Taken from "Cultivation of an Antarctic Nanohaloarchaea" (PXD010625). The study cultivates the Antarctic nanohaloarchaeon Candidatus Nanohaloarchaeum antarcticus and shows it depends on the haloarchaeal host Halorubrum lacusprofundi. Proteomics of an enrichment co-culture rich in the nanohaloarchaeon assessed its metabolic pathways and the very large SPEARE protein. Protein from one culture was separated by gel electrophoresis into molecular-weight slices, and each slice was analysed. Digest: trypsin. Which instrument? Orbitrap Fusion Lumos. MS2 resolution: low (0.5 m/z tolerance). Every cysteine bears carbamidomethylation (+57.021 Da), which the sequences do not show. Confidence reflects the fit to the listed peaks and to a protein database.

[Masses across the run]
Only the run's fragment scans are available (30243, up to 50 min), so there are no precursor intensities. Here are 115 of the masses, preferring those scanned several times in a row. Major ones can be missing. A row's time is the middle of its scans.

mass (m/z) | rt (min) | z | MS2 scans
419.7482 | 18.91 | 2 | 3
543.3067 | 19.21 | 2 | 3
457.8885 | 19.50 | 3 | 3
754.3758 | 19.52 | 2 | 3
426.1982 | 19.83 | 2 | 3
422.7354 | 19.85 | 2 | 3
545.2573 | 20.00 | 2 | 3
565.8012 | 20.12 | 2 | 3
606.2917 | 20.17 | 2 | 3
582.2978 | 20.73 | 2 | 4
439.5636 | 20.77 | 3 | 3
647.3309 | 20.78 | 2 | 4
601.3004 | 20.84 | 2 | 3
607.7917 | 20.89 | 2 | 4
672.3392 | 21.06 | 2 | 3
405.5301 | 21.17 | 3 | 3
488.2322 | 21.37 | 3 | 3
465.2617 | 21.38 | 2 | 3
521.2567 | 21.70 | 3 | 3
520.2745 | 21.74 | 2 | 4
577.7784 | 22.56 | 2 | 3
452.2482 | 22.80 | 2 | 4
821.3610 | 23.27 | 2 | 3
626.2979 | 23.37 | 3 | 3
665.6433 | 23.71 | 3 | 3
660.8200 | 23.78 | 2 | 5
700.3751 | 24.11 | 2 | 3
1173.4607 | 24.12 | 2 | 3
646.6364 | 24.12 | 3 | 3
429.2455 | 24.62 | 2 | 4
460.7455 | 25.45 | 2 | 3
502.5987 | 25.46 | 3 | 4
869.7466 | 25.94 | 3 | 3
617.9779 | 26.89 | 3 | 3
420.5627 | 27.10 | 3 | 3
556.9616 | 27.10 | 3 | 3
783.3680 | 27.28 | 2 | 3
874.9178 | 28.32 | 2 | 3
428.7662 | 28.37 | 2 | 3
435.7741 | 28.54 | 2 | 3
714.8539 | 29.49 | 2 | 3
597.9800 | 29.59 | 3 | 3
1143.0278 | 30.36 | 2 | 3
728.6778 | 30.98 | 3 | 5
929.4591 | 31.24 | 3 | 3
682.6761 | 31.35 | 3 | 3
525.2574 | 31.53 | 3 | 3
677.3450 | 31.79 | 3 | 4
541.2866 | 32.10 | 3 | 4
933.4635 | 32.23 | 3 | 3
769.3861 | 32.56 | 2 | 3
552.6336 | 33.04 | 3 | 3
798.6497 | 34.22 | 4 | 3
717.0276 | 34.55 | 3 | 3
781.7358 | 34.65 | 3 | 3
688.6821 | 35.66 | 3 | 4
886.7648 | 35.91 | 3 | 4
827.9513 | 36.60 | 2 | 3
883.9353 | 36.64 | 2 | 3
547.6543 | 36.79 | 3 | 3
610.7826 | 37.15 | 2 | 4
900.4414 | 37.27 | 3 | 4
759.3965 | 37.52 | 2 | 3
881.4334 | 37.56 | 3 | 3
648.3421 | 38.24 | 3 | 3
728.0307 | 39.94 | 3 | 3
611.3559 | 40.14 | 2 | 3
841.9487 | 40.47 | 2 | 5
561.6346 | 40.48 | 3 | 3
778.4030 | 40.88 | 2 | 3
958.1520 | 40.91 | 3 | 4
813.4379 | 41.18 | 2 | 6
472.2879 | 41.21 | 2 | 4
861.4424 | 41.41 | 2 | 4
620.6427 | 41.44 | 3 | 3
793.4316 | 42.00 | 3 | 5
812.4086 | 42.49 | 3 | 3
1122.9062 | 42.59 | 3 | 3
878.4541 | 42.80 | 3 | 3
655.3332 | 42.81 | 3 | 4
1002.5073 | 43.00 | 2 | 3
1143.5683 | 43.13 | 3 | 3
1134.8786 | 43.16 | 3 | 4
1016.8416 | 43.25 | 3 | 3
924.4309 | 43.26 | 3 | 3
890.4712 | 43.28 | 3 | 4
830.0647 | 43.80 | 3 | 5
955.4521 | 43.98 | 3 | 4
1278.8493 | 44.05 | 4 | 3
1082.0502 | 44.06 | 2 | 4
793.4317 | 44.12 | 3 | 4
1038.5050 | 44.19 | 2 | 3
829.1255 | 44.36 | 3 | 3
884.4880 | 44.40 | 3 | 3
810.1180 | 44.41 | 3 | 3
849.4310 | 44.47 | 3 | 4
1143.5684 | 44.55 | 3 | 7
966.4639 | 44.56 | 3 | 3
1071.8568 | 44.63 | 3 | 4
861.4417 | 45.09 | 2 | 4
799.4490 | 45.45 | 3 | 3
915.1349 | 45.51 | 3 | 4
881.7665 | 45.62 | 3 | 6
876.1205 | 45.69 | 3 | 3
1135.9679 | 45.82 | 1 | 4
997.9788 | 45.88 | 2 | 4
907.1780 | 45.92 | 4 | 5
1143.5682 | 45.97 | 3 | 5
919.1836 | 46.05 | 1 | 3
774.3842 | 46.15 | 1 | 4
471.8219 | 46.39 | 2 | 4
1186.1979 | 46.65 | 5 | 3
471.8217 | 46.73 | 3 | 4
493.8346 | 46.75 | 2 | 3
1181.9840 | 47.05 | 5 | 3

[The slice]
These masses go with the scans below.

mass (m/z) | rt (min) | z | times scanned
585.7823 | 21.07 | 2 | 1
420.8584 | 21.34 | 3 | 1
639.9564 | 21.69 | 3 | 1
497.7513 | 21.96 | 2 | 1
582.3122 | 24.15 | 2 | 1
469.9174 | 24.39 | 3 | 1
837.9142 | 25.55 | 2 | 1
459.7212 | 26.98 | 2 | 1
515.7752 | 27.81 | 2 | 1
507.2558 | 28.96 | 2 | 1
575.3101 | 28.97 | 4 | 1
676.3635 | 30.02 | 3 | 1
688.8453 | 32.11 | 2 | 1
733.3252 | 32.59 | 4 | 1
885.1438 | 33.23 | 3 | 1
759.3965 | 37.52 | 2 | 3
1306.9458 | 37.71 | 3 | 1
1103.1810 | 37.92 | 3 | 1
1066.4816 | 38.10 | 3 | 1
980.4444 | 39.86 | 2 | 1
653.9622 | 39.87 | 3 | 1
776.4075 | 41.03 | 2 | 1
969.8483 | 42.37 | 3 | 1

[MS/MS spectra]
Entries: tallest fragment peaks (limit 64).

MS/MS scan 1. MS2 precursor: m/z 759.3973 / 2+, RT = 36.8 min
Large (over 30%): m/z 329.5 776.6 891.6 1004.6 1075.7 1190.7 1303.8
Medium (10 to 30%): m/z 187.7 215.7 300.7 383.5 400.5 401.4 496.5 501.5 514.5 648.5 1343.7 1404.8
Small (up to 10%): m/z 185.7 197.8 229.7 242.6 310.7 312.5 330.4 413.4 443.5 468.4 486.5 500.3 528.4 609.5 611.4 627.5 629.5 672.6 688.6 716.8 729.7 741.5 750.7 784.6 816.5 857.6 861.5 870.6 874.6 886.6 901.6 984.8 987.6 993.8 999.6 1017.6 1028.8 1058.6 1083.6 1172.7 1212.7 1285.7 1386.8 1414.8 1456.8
Interpreted peaks: y(3) +PGR = 329.5; y(4) +A = 400.5; y(5) +T = 501.5; y(6) +F = 648.5; y(7) +Q = 776.6; y(8) +D = 891.6; y(9) +L = 1004.6; y(10) +A = 1075.7; y(11) +D = 1190.7; y(12) +L = 1303.8; y(13) +T = 1404.8; b(4) = 443.5; b(5) +A = 514.5; b(6) +L = 627.5; b(8) +DQ = 870.6; b(9) +F = 1017.6; b(13) = 1343.7; y(4)-17 = 383.5; y(8)-17 = 874.6; y(9)-17 = 987.6; y(10)-17 = 1058.6; y(12)-18 = 1285.7; y(13)-18 = 1386.8; b(5)-18 = 496.5; b(6)-18 = 609.5; b(9)-18 = 999.6; a(5) = 486.5; b(11)-17 or y(11)-18 = 1172.7; parent-18^2 = 750.7
Putative peptide: ITLDALDQFTAPGR
Confidence: probable, 90%

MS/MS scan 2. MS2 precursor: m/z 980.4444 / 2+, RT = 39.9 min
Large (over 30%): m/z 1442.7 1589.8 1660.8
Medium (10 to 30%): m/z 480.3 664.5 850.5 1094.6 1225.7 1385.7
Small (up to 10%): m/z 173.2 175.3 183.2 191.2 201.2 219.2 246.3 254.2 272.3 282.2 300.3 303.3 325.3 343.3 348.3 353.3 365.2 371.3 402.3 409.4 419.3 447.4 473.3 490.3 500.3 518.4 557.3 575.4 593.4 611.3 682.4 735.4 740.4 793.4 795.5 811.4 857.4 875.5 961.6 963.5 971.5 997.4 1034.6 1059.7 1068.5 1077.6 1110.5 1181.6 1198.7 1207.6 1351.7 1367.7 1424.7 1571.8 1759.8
Interpreted peaks: y(2) +AR = 246.3; y(3) +Y = 409.4; y(4) +A = 480.3; y(5) +L = 593.4; y(6) +A = 664.5; y(7) +W = 850.5; y(9) +DE = 1094.6; y(10) +M = 1225.7; y(11) +C = 1385.7; y(12) +G = 1442.7; y(13) +F = 1589.8; y(14) +A = 1660.8; y(15) +V = 1759.8; b(2) +EA = 201.2; b(3) +V = 300.3; b(4) +A = 371.3; b(5) +F = 518.4; b(7) +GC = 735.4; b(10) +MDE = 1110.5; y(8)-18 = 961.6; y(9)-17 = 1077.6; y(12)-18 = 1424.7; b(3)-18 = 282.2; b(4)-18 = 353.3; b(9)-18 = 963.5; a(2) = 173.2; a(3) = 272.3
Putative peptide: EAVAFGCMDEWALAYAR
Confidence: secure, 99%

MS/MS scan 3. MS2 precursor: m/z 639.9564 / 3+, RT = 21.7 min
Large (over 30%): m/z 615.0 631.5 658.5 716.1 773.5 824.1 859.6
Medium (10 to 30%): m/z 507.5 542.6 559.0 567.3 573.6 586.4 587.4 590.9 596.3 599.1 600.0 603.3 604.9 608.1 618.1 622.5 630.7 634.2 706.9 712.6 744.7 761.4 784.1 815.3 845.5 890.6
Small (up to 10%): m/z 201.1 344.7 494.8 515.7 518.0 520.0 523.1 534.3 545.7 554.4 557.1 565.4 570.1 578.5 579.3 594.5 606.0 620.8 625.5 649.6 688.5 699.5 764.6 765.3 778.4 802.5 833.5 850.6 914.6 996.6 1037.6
Interpreted peaks: y(6) = 688.5; y(6)^2 = 344.7; y(9)^2 +PID = 507.5; y(10)^2 +A = 542.6; y(11)^2 +S = 586.4; y(12)^2 +G = 615.0; y(13)^2 +S = 658.5; y(14)^2 +D = 716.1; y(15)^2 +D = 773.5; y(16)^2 +T = 824.1; y(17)^2 +A = 859.6; y(17)^3 = 573.6; b(2) +EA = 201.1; b(6) = 603.3; y(9)-17 = 996.6; y(15)-18^2 = 764.6; parent-18^3 = 634.2
Putative peptide: EAATDDSGSAPIDNEGRGR
Confidence: secure, 99%

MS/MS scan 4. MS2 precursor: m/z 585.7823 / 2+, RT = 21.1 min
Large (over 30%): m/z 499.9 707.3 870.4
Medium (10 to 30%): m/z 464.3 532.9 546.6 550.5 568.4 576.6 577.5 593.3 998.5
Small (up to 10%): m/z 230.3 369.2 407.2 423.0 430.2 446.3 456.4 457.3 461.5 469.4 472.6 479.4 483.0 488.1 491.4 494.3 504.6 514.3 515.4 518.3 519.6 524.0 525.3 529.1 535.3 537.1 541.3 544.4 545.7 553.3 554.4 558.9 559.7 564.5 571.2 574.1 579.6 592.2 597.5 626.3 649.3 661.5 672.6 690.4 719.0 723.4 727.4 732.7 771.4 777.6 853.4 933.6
Interpreted peaks: y(3) +MTR = 407.2; y(5) +AD = 593.3; y(6) +N = 707.3; y(7) +Y = 870.4; y(8) +K = 998.5; y(8)^2 = 499.9; y(9)^2 +T = 550.5; b(4) = 464.3; y(6)-17 = 690.4; y(7)-17 = 853.4; b(4)-18 = 446.3; parent-18^2 = 576.6
Putative peptide: ATKYNADMTR
Confidence: secure, 99%

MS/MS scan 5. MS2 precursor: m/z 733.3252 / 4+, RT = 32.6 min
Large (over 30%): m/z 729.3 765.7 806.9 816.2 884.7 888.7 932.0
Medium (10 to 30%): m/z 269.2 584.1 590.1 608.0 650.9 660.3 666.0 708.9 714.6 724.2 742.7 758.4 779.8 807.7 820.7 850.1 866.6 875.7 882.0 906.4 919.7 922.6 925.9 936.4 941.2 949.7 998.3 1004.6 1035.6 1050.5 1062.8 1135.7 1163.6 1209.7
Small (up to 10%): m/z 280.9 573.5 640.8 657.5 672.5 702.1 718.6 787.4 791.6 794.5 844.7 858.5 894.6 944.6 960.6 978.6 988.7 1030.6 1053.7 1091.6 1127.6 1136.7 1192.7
Interpreted peaks: y(4)^2 = 280.9; y(10)^2 = 608.0; y(11)^2 +E = 672.5; y(13)^2 +GE = 765.7; y(14)^2 +T = 816.2; y(15)^2 +H = 884.7; y(16)^2 +L = 941.2; y(17)^2 +N = 998.3; y(18)^2 +E = 1062.8; y(20)^2 +FF = 1209.7; y(20)^3 = 806.9; b(2) +HM = 269.2; b(5) +DEF = 660.3; b(7) +FE = 936.4; b(8) +N = 1050.5; b(9) +L = 1163.6; b(10)^2 +H = 650.9; b(13)^2 +TGE = 794.5; b(15)^2 +EA = 894.6; y(5)-18 = 657.5; b(14)-18^2 or y(21)^3 = 850.1; y(23)^3 or y(16)-18^2 = 932.0
Putative peptide: HMDEFFENLHTGEEATYGFDQTRR
Confidence: secure, 99%

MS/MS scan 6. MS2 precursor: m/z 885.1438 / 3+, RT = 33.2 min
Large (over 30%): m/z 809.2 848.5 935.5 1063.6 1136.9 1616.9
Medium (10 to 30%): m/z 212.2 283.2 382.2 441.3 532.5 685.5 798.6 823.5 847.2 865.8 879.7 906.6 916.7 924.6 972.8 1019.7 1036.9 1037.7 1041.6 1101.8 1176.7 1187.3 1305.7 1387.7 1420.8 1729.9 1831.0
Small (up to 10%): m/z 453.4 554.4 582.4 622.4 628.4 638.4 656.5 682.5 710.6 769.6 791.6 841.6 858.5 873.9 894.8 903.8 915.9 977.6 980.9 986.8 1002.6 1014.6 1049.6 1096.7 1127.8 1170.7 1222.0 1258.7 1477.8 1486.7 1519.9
Interpreted peaks: y(5) = 622.4; y(7) +PE = 848.5; y(8) +S = 935.5; y(9) +K = 1063.6; y(9)^2 = 532.5; y(10) +I = 1176.7; y(11) +E = 1305.7; y(12) +D = 1420.8; y(13) +V = 1519.9; y(14) +P = 1616.9; y(14)^2 = 809.2; y(15) +I = 1729.9; y(15)^2 = 865.8; y(16) +T = 1831.0; y(16)^2 = 915.9; y(17)^2 +I = 972.8; y(18)^2 +K = 1036.9; y(20)^2 +AE = 1136.9; y(22)^2 +AV = 1222.0; y(23)^3 +P = 847.2; b(2) +NP = 212.2; b(3) +A = 283.2; b(4) +V = 382.2; b(5) +A = 453.4; b(6) +E = 582.4; b(7) +K = 710.6; b(8) +I = 823.5; b(9) +T = 924.6; b(10) +I = 1037.7; b(14) = 1477.8; b(17)^2 +IKS = 903.8; y(20)-18^2 = 1127.8; b(9)-18 = 906.6; b(10)-18 = 1019.7; b(17)-18^2 = 894.8; a(6) = 554.4; a(7) = 682.5
Putative peptide: NPAVAEKITIPVDEIKSPESNFVR
Confidence: secure, 99%

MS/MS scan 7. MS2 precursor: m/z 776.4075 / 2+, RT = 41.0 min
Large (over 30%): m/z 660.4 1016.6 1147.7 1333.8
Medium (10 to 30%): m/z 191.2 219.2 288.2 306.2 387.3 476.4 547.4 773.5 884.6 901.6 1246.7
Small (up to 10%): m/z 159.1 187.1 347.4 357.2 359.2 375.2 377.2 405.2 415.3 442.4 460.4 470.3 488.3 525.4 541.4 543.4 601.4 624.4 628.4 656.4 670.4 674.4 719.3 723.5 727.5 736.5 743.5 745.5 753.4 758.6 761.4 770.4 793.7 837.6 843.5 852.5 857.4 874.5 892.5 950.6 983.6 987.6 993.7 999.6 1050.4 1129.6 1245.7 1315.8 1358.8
Interpreted peaks: y(3) +TVK = 347.4; y(4) +E = 476.4; y(5) +A = 547.4; y(6) +I = 660.4; y(7) +I = 773.5; y(8) +Q = 901.6; y(9) +D = 1016.6; y(10) +M = 1147.7; y(11) +V = 1246.7; y(12) +S = 1333.8; b(2) +AF = 219.2; b(3) +S = 306.2; b(4) +V = 405.2; b(8) = 892.5; y(8)-17 = 884.6; y(9)-17 = 999.6; y(10)-18 = 1129.6; y(12)-18 = 1315.8; b(3)-18 = 288.2; b(4)-18 = 387.3; b(7)-18 = 761.4; b(8)-18 = 874.5; b(9)-18 = 987.6; a(2) = 191.2; a(4) = 377.2
Putative peptide: AFSVMDQIIAETVK
Confidence: secure, 99%

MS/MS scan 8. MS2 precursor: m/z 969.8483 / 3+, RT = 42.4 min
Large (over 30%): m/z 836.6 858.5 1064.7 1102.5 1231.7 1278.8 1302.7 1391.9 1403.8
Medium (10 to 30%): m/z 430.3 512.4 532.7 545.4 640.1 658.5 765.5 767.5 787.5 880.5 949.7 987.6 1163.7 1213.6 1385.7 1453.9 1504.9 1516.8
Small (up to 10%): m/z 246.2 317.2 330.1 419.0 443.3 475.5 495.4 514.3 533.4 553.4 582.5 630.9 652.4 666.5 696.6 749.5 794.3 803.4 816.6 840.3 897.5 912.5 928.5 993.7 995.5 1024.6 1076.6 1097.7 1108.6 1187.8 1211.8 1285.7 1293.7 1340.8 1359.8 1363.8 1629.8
Interpreted peaks: y(2) +AR = 246.2; y(3) +A = 317.2; y(4) +L = 430.3; y(5) +D = 545.4; y(6) +L = 658.5; y(7) +E = 787.5; y(8) +A = 858.5; y(9) +E = 987.6; y(10) +D = 1102.5; y(11) +E = 1231.7; y(12) +A = 1302.7; y(13) +T = 1403.8; y(14) +I = 1516.8; y(15) +L = 1629.8; b(5) = 512.4; b(7) +PG = 666.5; b(8) +V = 765.5; b(9) +A = 836.6; b(9)^2 = 419.0; b(10) +I = 949.7; b(10)^2 = 475.5; b(11) +D = 1064.7; b(12) +V = 1163.7; b(12)^2 = 582.5; b(13) +D = 1278.8; b(13)^2 = 640.1; b(14) +L = 1391.9; b(14)^2 = 696.6; b(15) +I = 1504.9; b(16)^2 +T = 803.4; y(11)-18 = 1213.6; y(13)-18 = 1385.7; b(5)-17 = 495.4
Putative peptide: KGVNLPGVAIDVDLITAEDEAELDLAAR
Confidence: secure, 99%

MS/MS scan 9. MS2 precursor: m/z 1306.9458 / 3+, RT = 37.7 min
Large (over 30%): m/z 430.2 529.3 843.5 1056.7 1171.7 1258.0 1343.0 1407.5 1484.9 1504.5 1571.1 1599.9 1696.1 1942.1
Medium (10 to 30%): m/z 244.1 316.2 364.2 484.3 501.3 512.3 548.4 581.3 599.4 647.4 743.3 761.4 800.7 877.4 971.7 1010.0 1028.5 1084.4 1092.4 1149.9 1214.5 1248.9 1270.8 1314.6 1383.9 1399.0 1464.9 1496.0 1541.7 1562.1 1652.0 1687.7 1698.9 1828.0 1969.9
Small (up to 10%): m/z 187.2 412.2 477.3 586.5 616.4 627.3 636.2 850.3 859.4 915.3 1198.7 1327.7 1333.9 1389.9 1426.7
Interpreted peaks: y(3) +CGK = 364.2; y(4) +I = 477.3; y(5) +A = 548.4; y(6) +V = 647.4; y(8) +PV = 843.5; y(10) +GR = 1056.7; y(11) +D = 1171.7; y(11)^2 = 586.5; y(12) +V = 1270.8; y(12)^2 = 636.2; y(13) +L = 1383.9; y(14) +T = 1484.9; y(14)^2 = 743.3; y(15) +D = 1599.9; y(15)^2 = 800.7; y(16) +V = 1698.9; y(16)^2 = 850.3; y(17) +E = 1828.0; y(18) +N = 1942.1; y(18)^2 = 971.7; y(19)^2 +L = 1028.5; y(20)^2 +Q = 1092.4; y(21)^2 +D = 1149.9; y(22)^2 +E = 1214.5; y(23)^2 +S = 1258.0; y(24)^2 +L = 1314.6; y(25)^2 +G = 1343.0; y(26)^2 +E = 1407.5; y(27)^2 +D = 1464.9; y(29)^2 +DP = 1571.1; y(31)^2 +SY = 1696.1; b(2) +DA = 187.2; b(3) +E = 316.2; b(4) +N = 430.2; b(5) +V = 529.3; b(6) +S = 616.4; y(23)-18^2 = 1248.9; y(25)-18^2 = 1333.9; y(28)-18^2 = 1504.5; y(29)-18^2 = 1562.1; b(4)-18 = 412.2; b(5)-17 = 512.3; b(6)-17 = 599.4; b(7)-18 = 761.4; b(8)-17 = 877.4; a(5) = 501.3
Putative peptide: DAENVSYDPDEGLSEDQLNEVDTLVDGRPVVAICGK
Confidence: secure, 99%

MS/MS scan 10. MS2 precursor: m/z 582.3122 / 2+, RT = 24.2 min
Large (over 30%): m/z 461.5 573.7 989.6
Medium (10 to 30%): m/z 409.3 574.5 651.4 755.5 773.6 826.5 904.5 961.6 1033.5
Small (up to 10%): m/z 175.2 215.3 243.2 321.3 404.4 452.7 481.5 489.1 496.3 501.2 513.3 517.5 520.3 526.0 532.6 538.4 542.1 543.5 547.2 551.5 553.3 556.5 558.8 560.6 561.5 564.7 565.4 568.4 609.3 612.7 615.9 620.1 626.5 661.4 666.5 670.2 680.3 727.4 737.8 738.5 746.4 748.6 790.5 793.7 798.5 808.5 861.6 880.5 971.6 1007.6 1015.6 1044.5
Interpreted peaks: y(1) +R = 175.2; y(3) +AY = 409.3; y(4) +E = 538.4; y(5) +I = 651.4; y(7)^2 +NR = 461.5; b(2) +LE = 243.2; b(4) +NR = 513.3; b(5) +I = 626.5; b(6) +E = 755.5; b(7) +A = 826.5; b(8) +Y = 989.6; y(2)-17 = 321.3; y(4)-18 = 520.3; y(6)-17 = 790.5; y(7)-17 = 904.5; y(8)-17 = 1033.5; b(4)-17 = 496.3; b(5)-17 = 609.3; b(6)-17 = 738.5; b(7)-18 = 808.5; b(8)-18 = 971.6; a(7) = 798.5; a(8) = 961.6; parent-18^2 = 573.7
Putative peptide: LENRIEAYR
Confidence: secure, 99%

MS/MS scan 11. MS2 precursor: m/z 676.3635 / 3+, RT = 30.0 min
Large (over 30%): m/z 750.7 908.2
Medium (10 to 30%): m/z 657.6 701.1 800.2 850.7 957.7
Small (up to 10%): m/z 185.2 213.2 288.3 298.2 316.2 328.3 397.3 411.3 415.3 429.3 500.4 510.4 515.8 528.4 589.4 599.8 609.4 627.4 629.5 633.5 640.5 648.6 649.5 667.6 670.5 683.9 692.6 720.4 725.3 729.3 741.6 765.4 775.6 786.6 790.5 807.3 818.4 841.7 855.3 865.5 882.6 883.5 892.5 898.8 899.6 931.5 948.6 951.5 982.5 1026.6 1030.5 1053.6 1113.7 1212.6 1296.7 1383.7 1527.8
Interpreted peaks: y(2) +LR = 288.3; y(9)^2 = 515.8; y(12)^2 +PGE = 657.6; y(13)^2 +S = 701.1; y(14)^2 +V = 750.7; y(15)^2 +V = 800.2; y(16)^2 +T = 850.7; y(17)^2 +D = 908.2; y(18)^2 +V = 957.7; b(2) +IV = 213.2; b(3) +D = 328.3; b(4) +T = 429.3; b(5) +V = 528.4; y(18)-18^2 = 948.6; b(4)-18 = 411.3; b(5)-18 = 510.4; a(2) = 185.2; parent-18^3 = 670.5
Putative peptide: IVDTVVSPGEVRGETAELR
Confidence: secure, 99%

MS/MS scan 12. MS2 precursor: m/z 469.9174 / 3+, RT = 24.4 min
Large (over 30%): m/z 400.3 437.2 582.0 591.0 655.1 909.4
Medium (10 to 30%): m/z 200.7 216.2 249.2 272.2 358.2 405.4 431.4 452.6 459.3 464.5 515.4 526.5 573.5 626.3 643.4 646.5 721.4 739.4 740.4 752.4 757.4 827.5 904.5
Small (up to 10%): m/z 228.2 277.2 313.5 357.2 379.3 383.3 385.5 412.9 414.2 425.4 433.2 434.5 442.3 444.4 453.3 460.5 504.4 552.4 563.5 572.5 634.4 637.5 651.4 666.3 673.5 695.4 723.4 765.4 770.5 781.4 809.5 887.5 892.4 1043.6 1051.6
Interpreted peaks: y(3) +PRK = 400.3; y(3)^2 = 200.7; y(4) +D = 515.4; y(5) +Q = 643.4; y(6) +N = 757.4; y(6)^2 = 379.3; y(7) +F = 904.5; y(8) +F = 1051.6; y(8)^2 = 526.5; y(9)^2 +E = 591.0; y(10)^2 +K = 655.1; y(10)^3 = 437.2; b(2) +VK = 228.2; b(3) +E = 357.2; b(4) +F = 504.4; b(5) +F = 651.4; b(6) +N = 765.4; y(6)-18 = 739.4; y(7)-17 = 887.5; y(9)-18^2 = 582.0; b(5)-17 = 634.4; y(6)-18 isotope = 740.4
Putative peptide: VKEFFNQDPRK
Confidence: secure, 99%

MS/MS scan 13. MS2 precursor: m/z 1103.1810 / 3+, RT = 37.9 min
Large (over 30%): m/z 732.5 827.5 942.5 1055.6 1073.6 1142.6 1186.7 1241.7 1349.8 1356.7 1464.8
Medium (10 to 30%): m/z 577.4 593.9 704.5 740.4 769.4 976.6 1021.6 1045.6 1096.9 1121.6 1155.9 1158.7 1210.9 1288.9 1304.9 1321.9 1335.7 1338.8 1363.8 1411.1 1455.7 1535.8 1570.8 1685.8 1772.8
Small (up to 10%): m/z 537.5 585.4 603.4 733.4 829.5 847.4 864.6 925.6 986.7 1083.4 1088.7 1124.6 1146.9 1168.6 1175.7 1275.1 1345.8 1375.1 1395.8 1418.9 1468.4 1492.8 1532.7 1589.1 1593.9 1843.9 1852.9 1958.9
Interpreted peaks: y(5) = 577.4; y(6) +Y = 740.4; y(7) +S = 827.5; y(8) +D = 942.5; y(9) +L = 1055.6; y(10) +S = 1142.6; y(11) +V = 1241.7; y(12) +D = 1356.7; y(13) +V = 1455.7; y(14) +D = 1570.8; y(15) +D = 1685.8; y(16) +S = 1772.8; y(17) +A = 1843.9; y(18) +D = 1958.9; y(23)^2 = 1288.9; b(5) = 603.4; b(6) +E = 732.5; b(7) +P = 829.5; b(9) +PF = 1073.6; b(9)^2 = 537.5; b(10) +L = 1186.7; b(10)^2 = 593.9; b(11) +Y = 1349.8; b(12) +D = 1464.8; b(13) +A = 1535.8; b(16) +SDD = 1852.9; b(17)^2 +V = 976.6; b(19)^2 +DV = 1083.4; y(10)-18 = 1124.6; y(12)-18 = 1338.8; b(5)-18 = 585.4; b(10)-18 = 1168.6; a(6) = 704.5; a(9) = 1045.6; a(10) = 1158.7; b(6) isotope = 733.4
Putative peptide: FAVREEPPFLYDASDDVDVSLDSYTETAR
Confidence: secure, 99%

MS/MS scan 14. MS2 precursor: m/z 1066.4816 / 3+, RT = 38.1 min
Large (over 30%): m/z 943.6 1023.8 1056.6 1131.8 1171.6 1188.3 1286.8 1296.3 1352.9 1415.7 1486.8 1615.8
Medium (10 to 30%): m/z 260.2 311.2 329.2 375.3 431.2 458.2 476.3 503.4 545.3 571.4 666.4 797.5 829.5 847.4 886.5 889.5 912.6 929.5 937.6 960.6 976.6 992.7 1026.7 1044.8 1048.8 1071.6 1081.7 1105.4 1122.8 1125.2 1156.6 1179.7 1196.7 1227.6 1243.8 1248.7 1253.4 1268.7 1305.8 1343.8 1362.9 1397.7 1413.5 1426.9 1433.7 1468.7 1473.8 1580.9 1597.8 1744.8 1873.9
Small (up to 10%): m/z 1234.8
Interpreted peaks: y(2) +LK = 260.2; y(3) +D = 375.3; y(4) +K = 503.4; y(5) +Y = 666.4; y(6) +Y = 829.5; y(7) +G = 886.5; y(8) +G = 943.6; y(9) +I = 1056.6; y(10) +D = 1171.6; y(11) +D = 1286.8; y(12) +E = 1415.7; y(13) +A = 1486.8; y(14) +E = 1615.8; y(15) +E = 1744.8; y(16) +E = 1873.9; y(16)^2 = 937.6; y(18)^2 +GD = 1023.8; y(20)^2 +TD = 1131.8; y(21)^2 +L = 1188.3; y(23)^2 +SE = 1296.3; y(24)^2 +L = 1352.9; b(20)^2 = 1071.6; b(22)^2 +IG = 1156.6; y(11)-18 = 1268.7; y(12)-18 = 1397.7; y(14)-18 = 1597.8; y(20)-18^2 = 1122.8; y(22)-18^2 = 1243.8; y(24)-18^2 = 1343.8; b(4)-18 = 329.2; b(5)-18 = 476.3; b(16)-18^2 = 847.4
Putative peptide: ASSTFLSELTDGDEEEAEDDIGGYYKDLK
Confidence: secure, 99%

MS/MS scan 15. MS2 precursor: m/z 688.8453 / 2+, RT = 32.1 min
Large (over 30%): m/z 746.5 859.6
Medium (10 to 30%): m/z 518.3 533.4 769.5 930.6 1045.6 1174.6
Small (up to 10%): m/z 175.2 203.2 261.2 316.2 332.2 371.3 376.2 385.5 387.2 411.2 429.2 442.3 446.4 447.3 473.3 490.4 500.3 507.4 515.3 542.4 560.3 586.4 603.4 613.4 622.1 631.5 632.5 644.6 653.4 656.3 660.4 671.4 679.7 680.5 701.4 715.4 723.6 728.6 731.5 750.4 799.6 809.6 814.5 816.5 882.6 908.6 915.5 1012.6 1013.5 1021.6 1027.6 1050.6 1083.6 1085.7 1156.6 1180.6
Interpreted peaks: y(4) = 446.4; y(5) +S = 533.4; y(6) +V = 632.5; y(8) +GG = 746.5; y(9) +I = 859.6; y(10) +A = 930.6; y(11) +D = 1045.6; y(12) +E = 1174.6; y(13)^2 +M = 653.4; b(2) +AM = 203.2; b(3) +E = 332.2; b(4) +D = 447.3; b(5) +A = 518.3; b(6) +I = 631.5; y(5)-18 = 515.3; y(7)-18 = 671.4; y(8)-18 = 728.6; y(11)-18 = 1027.6; y(12)-18 = 1156.6; b(4)-18 = 429.2; b(5)-18 = 500.3; b(6)-18 = 613.4; a(6) = 603.4; a(9) = 816.5
Putative peptide: AMEDAIGGVSSALR
Confidence: secure, 99%

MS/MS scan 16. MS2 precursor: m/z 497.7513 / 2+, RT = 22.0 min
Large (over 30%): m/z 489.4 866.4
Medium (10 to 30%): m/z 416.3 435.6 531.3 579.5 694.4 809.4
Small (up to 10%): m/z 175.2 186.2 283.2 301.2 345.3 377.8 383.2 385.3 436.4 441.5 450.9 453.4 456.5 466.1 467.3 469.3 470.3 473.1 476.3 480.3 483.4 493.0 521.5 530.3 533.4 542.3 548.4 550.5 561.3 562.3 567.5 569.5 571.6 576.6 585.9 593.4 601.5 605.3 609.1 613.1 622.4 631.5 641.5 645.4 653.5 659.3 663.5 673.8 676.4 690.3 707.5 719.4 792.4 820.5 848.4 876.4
Interpreted peaks: y(1) +R = 175.2; y(3) +GL = 345.3; y(4) +A = 416.3; y(5) +D = 531.3; y(6) +Y = 694.4; y(7) +D = 809.4; y(8) +G = 866.4; b(2) +KG = 186.2; b(3) +D = 301.2; b(5) +YD = 579.5; b(7) +AG = 707.5; b(8) +L = 820.5; y(6)-18 = 676.4; y(8)-18 = 848.4; b(3)-18 = 283.2; b(5)-18 = 561.3; b(7)-17 = 690.3
Putative peptide: KGDYDAGLR
Confidence: secure, 99%

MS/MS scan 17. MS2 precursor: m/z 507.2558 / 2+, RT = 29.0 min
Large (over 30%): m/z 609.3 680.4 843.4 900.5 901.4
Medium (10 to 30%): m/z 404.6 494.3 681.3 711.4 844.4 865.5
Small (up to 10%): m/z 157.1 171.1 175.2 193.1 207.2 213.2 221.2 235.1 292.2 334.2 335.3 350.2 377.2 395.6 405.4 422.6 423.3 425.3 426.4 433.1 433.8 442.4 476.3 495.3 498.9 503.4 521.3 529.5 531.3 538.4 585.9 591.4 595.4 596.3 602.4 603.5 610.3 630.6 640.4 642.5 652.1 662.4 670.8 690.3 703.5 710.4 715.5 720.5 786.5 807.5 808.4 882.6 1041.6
Interpreted peaks: y(1) +R = 175.2; y(3) +TF = 423.3; y(4) +A = 494.3; y(5) +D = 609.3; y(6) +A = 680.4; y(7) +Y = 843.4; y(8) +G = 900.5; b(2) +LG = 171.1; b(3) +Y = 334.2; y(1)-18 = 157.1; y(6)-18 = 662.4; a(4) = 377.2; y(4) isotope = 495.3; y(5) isotope = 610.3; y(6) isotope = 681.3; y(7) isotope = 844.4; y(8) isotope = 901.4
Putative peptide: LGYADATFR
Confidence: secure, 99%

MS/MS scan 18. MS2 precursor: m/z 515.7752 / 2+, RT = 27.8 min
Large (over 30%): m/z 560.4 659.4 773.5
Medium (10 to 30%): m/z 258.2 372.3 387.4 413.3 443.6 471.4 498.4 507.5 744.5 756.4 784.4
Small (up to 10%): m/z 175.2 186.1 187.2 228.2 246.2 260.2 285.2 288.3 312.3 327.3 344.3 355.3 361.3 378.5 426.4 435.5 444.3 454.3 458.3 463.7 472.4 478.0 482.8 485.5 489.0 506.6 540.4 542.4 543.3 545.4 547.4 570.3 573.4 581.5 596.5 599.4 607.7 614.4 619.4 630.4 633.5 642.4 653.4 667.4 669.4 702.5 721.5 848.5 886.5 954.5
Interpreted peaks: y(1) +R = 175.2; y(2) +H = 312.3; y(3) +T = 413.3; y(4) +F = 560.4; y(5) +V = 659.4; y(6) +N = 773.5; y(6)^2 = 387.4; y(7) +L = 886.5; b(3) +SGL = 258.2; b(4) +N = 372.3; b(5) +V = 471.4; y(4)-18 = 542.4; y(4)-17 = 543.3; y(5)-17 = 642.4; y(6)-17 = 756.4; b(4)-17 = 355.3; b(5)-17 = 454.3; b(7)-17 = 702.5; a(4) = 344.3; parent-18^2 = 506.6
Putative peptide: SGLNVFTHR
Confidence: secure, 99%

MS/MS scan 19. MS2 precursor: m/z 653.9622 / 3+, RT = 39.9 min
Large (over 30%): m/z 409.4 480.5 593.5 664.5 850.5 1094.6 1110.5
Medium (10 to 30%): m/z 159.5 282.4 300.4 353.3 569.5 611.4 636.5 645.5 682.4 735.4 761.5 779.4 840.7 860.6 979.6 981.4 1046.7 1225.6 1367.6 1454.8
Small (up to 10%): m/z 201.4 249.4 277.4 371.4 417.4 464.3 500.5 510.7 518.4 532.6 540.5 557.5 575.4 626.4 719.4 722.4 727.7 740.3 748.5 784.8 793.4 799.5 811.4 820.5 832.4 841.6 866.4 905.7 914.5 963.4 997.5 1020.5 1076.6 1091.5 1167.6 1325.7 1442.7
Same neutral mass as scan 2, at another charge and at about the same time. Shared peaks include scan 2's y(3), y(4), y(5), y(6), y(7), y(9), y(10) and y(12).
Interpreted peaks: y(3) +YAR = 409.4; y(4) +A = 480.5; y(5) +L = 593.5; y(6) +A = 664.5; y(7) +W = 850.5; y(8) +E = 979.6; y(9) +D = 1094.6; y(10) +M = 1225.6; y(12) +GC = 1442.7; b(4) = 371.4; b(5) +F = 518.4; b(7) +GC = 735.4; b(8) +M = 866.4; b(9) +D = 981.4; b(10) +E = 1110.5; b(12) +WA = 1367.6; y(7)-18 = 832.4; y(9)-18 = 1076.6; b(9)-18 = 963.4; b(6) or y(5)-18 = 575.4
Putative peptide: EAVAFGCMDEWALAYAR
Confidence: secure, 99%

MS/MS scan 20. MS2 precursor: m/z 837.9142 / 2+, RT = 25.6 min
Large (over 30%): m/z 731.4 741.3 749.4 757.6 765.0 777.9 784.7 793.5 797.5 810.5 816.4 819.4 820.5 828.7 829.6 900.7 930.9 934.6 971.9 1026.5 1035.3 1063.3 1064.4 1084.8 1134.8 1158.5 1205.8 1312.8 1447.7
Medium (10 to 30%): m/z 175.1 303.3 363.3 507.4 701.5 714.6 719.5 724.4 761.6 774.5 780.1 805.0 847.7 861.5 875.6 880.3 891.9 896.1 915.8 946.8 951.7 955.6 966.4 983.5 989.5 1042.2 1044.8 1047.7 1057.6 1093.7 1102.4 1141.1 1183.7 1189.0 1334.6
Interpreted peaks: y(1) +R = 175.1; y(3) +GM = 363.3; y(7) = 719.5; y(9) +NT = 934.6; y(11) +AE = 1134.8; y(12) +A = 1205.8; y(13) +E = 1334.6; y(14) +L = 1447.7; b(11) = 1084.8; b(12) +V = 1183.7; b(13) +E = 1312.8; y(7)-18 = 701.5; b(7)-17 or y(14)^2 = 724.4; parent-18^2 = 828.7
Putative peptide: ARLEAAENTAGVEGMR
Confidence: secure, 99%

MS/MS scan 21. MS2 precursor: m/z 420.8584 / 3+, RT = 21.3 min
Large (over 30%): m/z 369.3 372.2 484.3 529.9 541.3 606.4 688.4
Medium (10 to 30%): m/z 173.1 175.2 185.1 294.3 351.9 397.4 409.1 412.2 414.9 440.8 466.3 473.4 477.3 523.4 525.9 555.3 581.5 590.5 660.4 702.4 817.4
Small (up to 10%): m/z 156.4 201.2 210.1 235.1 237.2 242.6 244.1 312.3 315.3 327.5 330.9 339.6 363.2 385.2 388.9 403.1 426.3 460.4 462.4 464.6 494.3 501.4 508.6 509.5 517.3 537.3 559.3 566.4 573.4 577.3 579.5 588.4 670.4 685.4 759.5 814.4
Interpreted peaks: y(1) +R = 175.2; y(2) +H = 312.3; y(3) +G = 369.3; y(4) +D = 484.3; y(5) +A = 555.3; y(6) +F = 702.4; y(6)^2 = 351.9; y(7) +D = 817.4; y(7)^2 = 409.1; y(8)^2 +K = 473.4; y(10)^2 +DA = 566.4; b(5) = 559.3; y(2)-18 = 294.3; y(5)-18 = 537.3; y(6)-17 = 685.4; b(4)-18 = 426.3; b(5)-18 = 541.3; b(6)-18 = 688.4; y(4)-18 or b(9)-18^2 = 466.3; parent-18^3 = 414.9
Putative peptide: EDAKDFADGHR
Confidence: secure, 99%

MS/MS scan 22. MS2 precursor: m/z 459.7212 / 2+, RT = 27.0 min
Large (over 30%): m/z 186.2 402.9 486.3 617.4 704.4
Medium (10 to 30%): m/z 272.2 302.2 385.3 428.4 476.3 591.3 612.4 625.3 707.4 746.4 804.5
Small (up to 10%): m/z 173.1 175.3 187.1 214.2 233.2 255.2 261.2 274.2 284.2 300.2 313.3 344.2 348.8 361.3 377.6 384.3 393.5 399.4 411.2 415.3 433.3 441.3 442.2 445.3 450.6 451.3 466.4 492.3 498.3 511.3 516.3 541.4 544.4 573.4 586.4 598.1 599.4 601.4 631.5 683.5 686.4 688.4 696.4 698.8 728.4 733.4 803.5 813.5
Interpreted peaks: y(1) +R = 175.3; y(2) +P = 272.2; y(3) +I = 385.3; y(4) +T = 486.3; y(5) +M = 617.4; y(6) +E = 746.4; y(7) +G = 803.5; b(2) +DG = 173.1; b(3) +E = 302.2; b(4) +M = 433.3; y(2)-17 = 255.2; y(5)-18 = 599.4; y(6)-18 = 728.4; b(3)-18 = 284.2; a(3) = 274.2
Putative peptide: DGEMTIPR
Confidence: secure, 99%

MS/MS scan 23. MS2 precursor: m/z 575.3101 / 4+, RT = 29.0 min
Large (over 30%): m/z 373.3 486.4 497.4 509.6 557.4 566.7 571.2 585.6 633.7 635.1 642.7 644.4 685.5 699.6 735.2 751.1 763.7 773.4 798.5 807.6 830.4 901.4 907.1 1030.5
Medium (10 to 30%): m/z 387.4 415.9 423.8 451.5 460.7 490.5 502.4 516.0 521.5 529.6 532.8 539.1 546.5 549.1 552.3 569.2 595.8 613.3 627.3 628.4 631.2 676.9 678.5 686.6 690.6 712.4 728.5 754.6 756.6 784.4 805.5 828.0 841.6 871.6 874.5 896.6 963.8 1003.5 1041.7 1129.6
Interpreted peaks: y(3) +PTR = 373.3; y(4) +L = 486.4; y(5) +A = 557.4; y(6) +A = 628.4; y(7) +G = 685.5; y(8) +L = 798.5; y(10) +DK = 1041.7; y(10)^2 = 521.5; y(11)^2 +K = 585.6; y(12)^2 +V = 635.1; y(13)^2 +E = 699.6; y(14)^2 +A = 735.2; y(15)^2 +G = 763.7; y(15)^3 = 509.6; y(16)^2 +E = 828.0; b(4) = 497.4; b(5) +F = 644.4; b(6) +E = 773.4; b(6)^2 = 387.4; b(7) +G = 830.4; b(7)^2 = 415.9; b(8) +A = 901.4; b(8)^2 = 451.5; b(9) +E = 1030.5; b(9)^2 = 516.0; b(10) +V = 1129.6; b(13)^2 +KDK = 751.1; b(14)^2 +L = 807.6; b(16)^2 +GA = 871.6; b(17)^2 +A = 907.1; b(18)^2 +L = 963.8; y(13)-18^2 = 690.6; b(5)-17 = 627.3; parent-18^4 = 571.2; y(7) isotope = 686.6
Putative peptide: NRPEFEGAEVKDKLGAALPTR
Confidence: secure, 99%

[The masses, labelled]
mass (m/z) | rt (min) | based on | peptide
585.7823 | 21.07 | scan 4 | ATKYNADMTR
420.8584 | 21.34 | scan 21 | EDAKDFADGHR
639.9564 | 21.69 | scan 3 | EAATDDSGSAPIDNEGRGR
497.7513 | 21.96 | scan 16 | KGDYDAGLR
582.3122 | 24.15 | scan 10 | LENRIEAYR
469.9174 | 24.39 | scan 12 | VKEFFNQDPRK
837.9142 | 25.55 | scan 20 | ARLEAAENTAGVEGMR
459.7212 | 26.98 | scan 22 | DGEMTIPR
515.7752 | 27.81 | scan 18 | SGLNVFTHR
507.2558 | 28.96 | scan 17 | LGYADATFR
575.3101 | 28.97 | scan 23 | NRPEFEGAEVKDKLGAALPTR
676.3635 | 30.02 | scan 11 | IVDTVVSPGEVRGETAELR
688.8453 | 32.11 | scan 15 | AMEDAIGGVSSALR
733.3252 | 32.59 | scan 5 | HMDEFFENLHTGEEATYGFDQTRR
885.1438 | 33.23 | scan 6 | NPAVAEKITIPVDEIKSPESNFVR
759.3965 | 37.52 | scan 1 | ITLDALDQFTAPGR
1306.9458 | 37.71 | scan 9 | DAENVSYDPDEGLSEDQLNEVDTLVDGRPVVAICGK
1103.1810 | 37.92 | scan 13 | FAVREEPPFLYDASDDVDVSLDSYTETAR
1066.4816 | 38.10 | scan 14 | ASSTFLSELTDGDEEEAEDDIGGYYKDLK
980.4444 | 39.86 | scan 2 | EAVAFGCMDEWALAYAR
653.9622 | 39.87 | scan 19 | EAVAFGCMDEWALAYAR
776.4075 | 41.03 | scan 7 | AFSVMDQIIAETVK
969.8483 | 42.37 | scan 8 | KGVNLPGVAIDVDLITAEDEAELDLAAR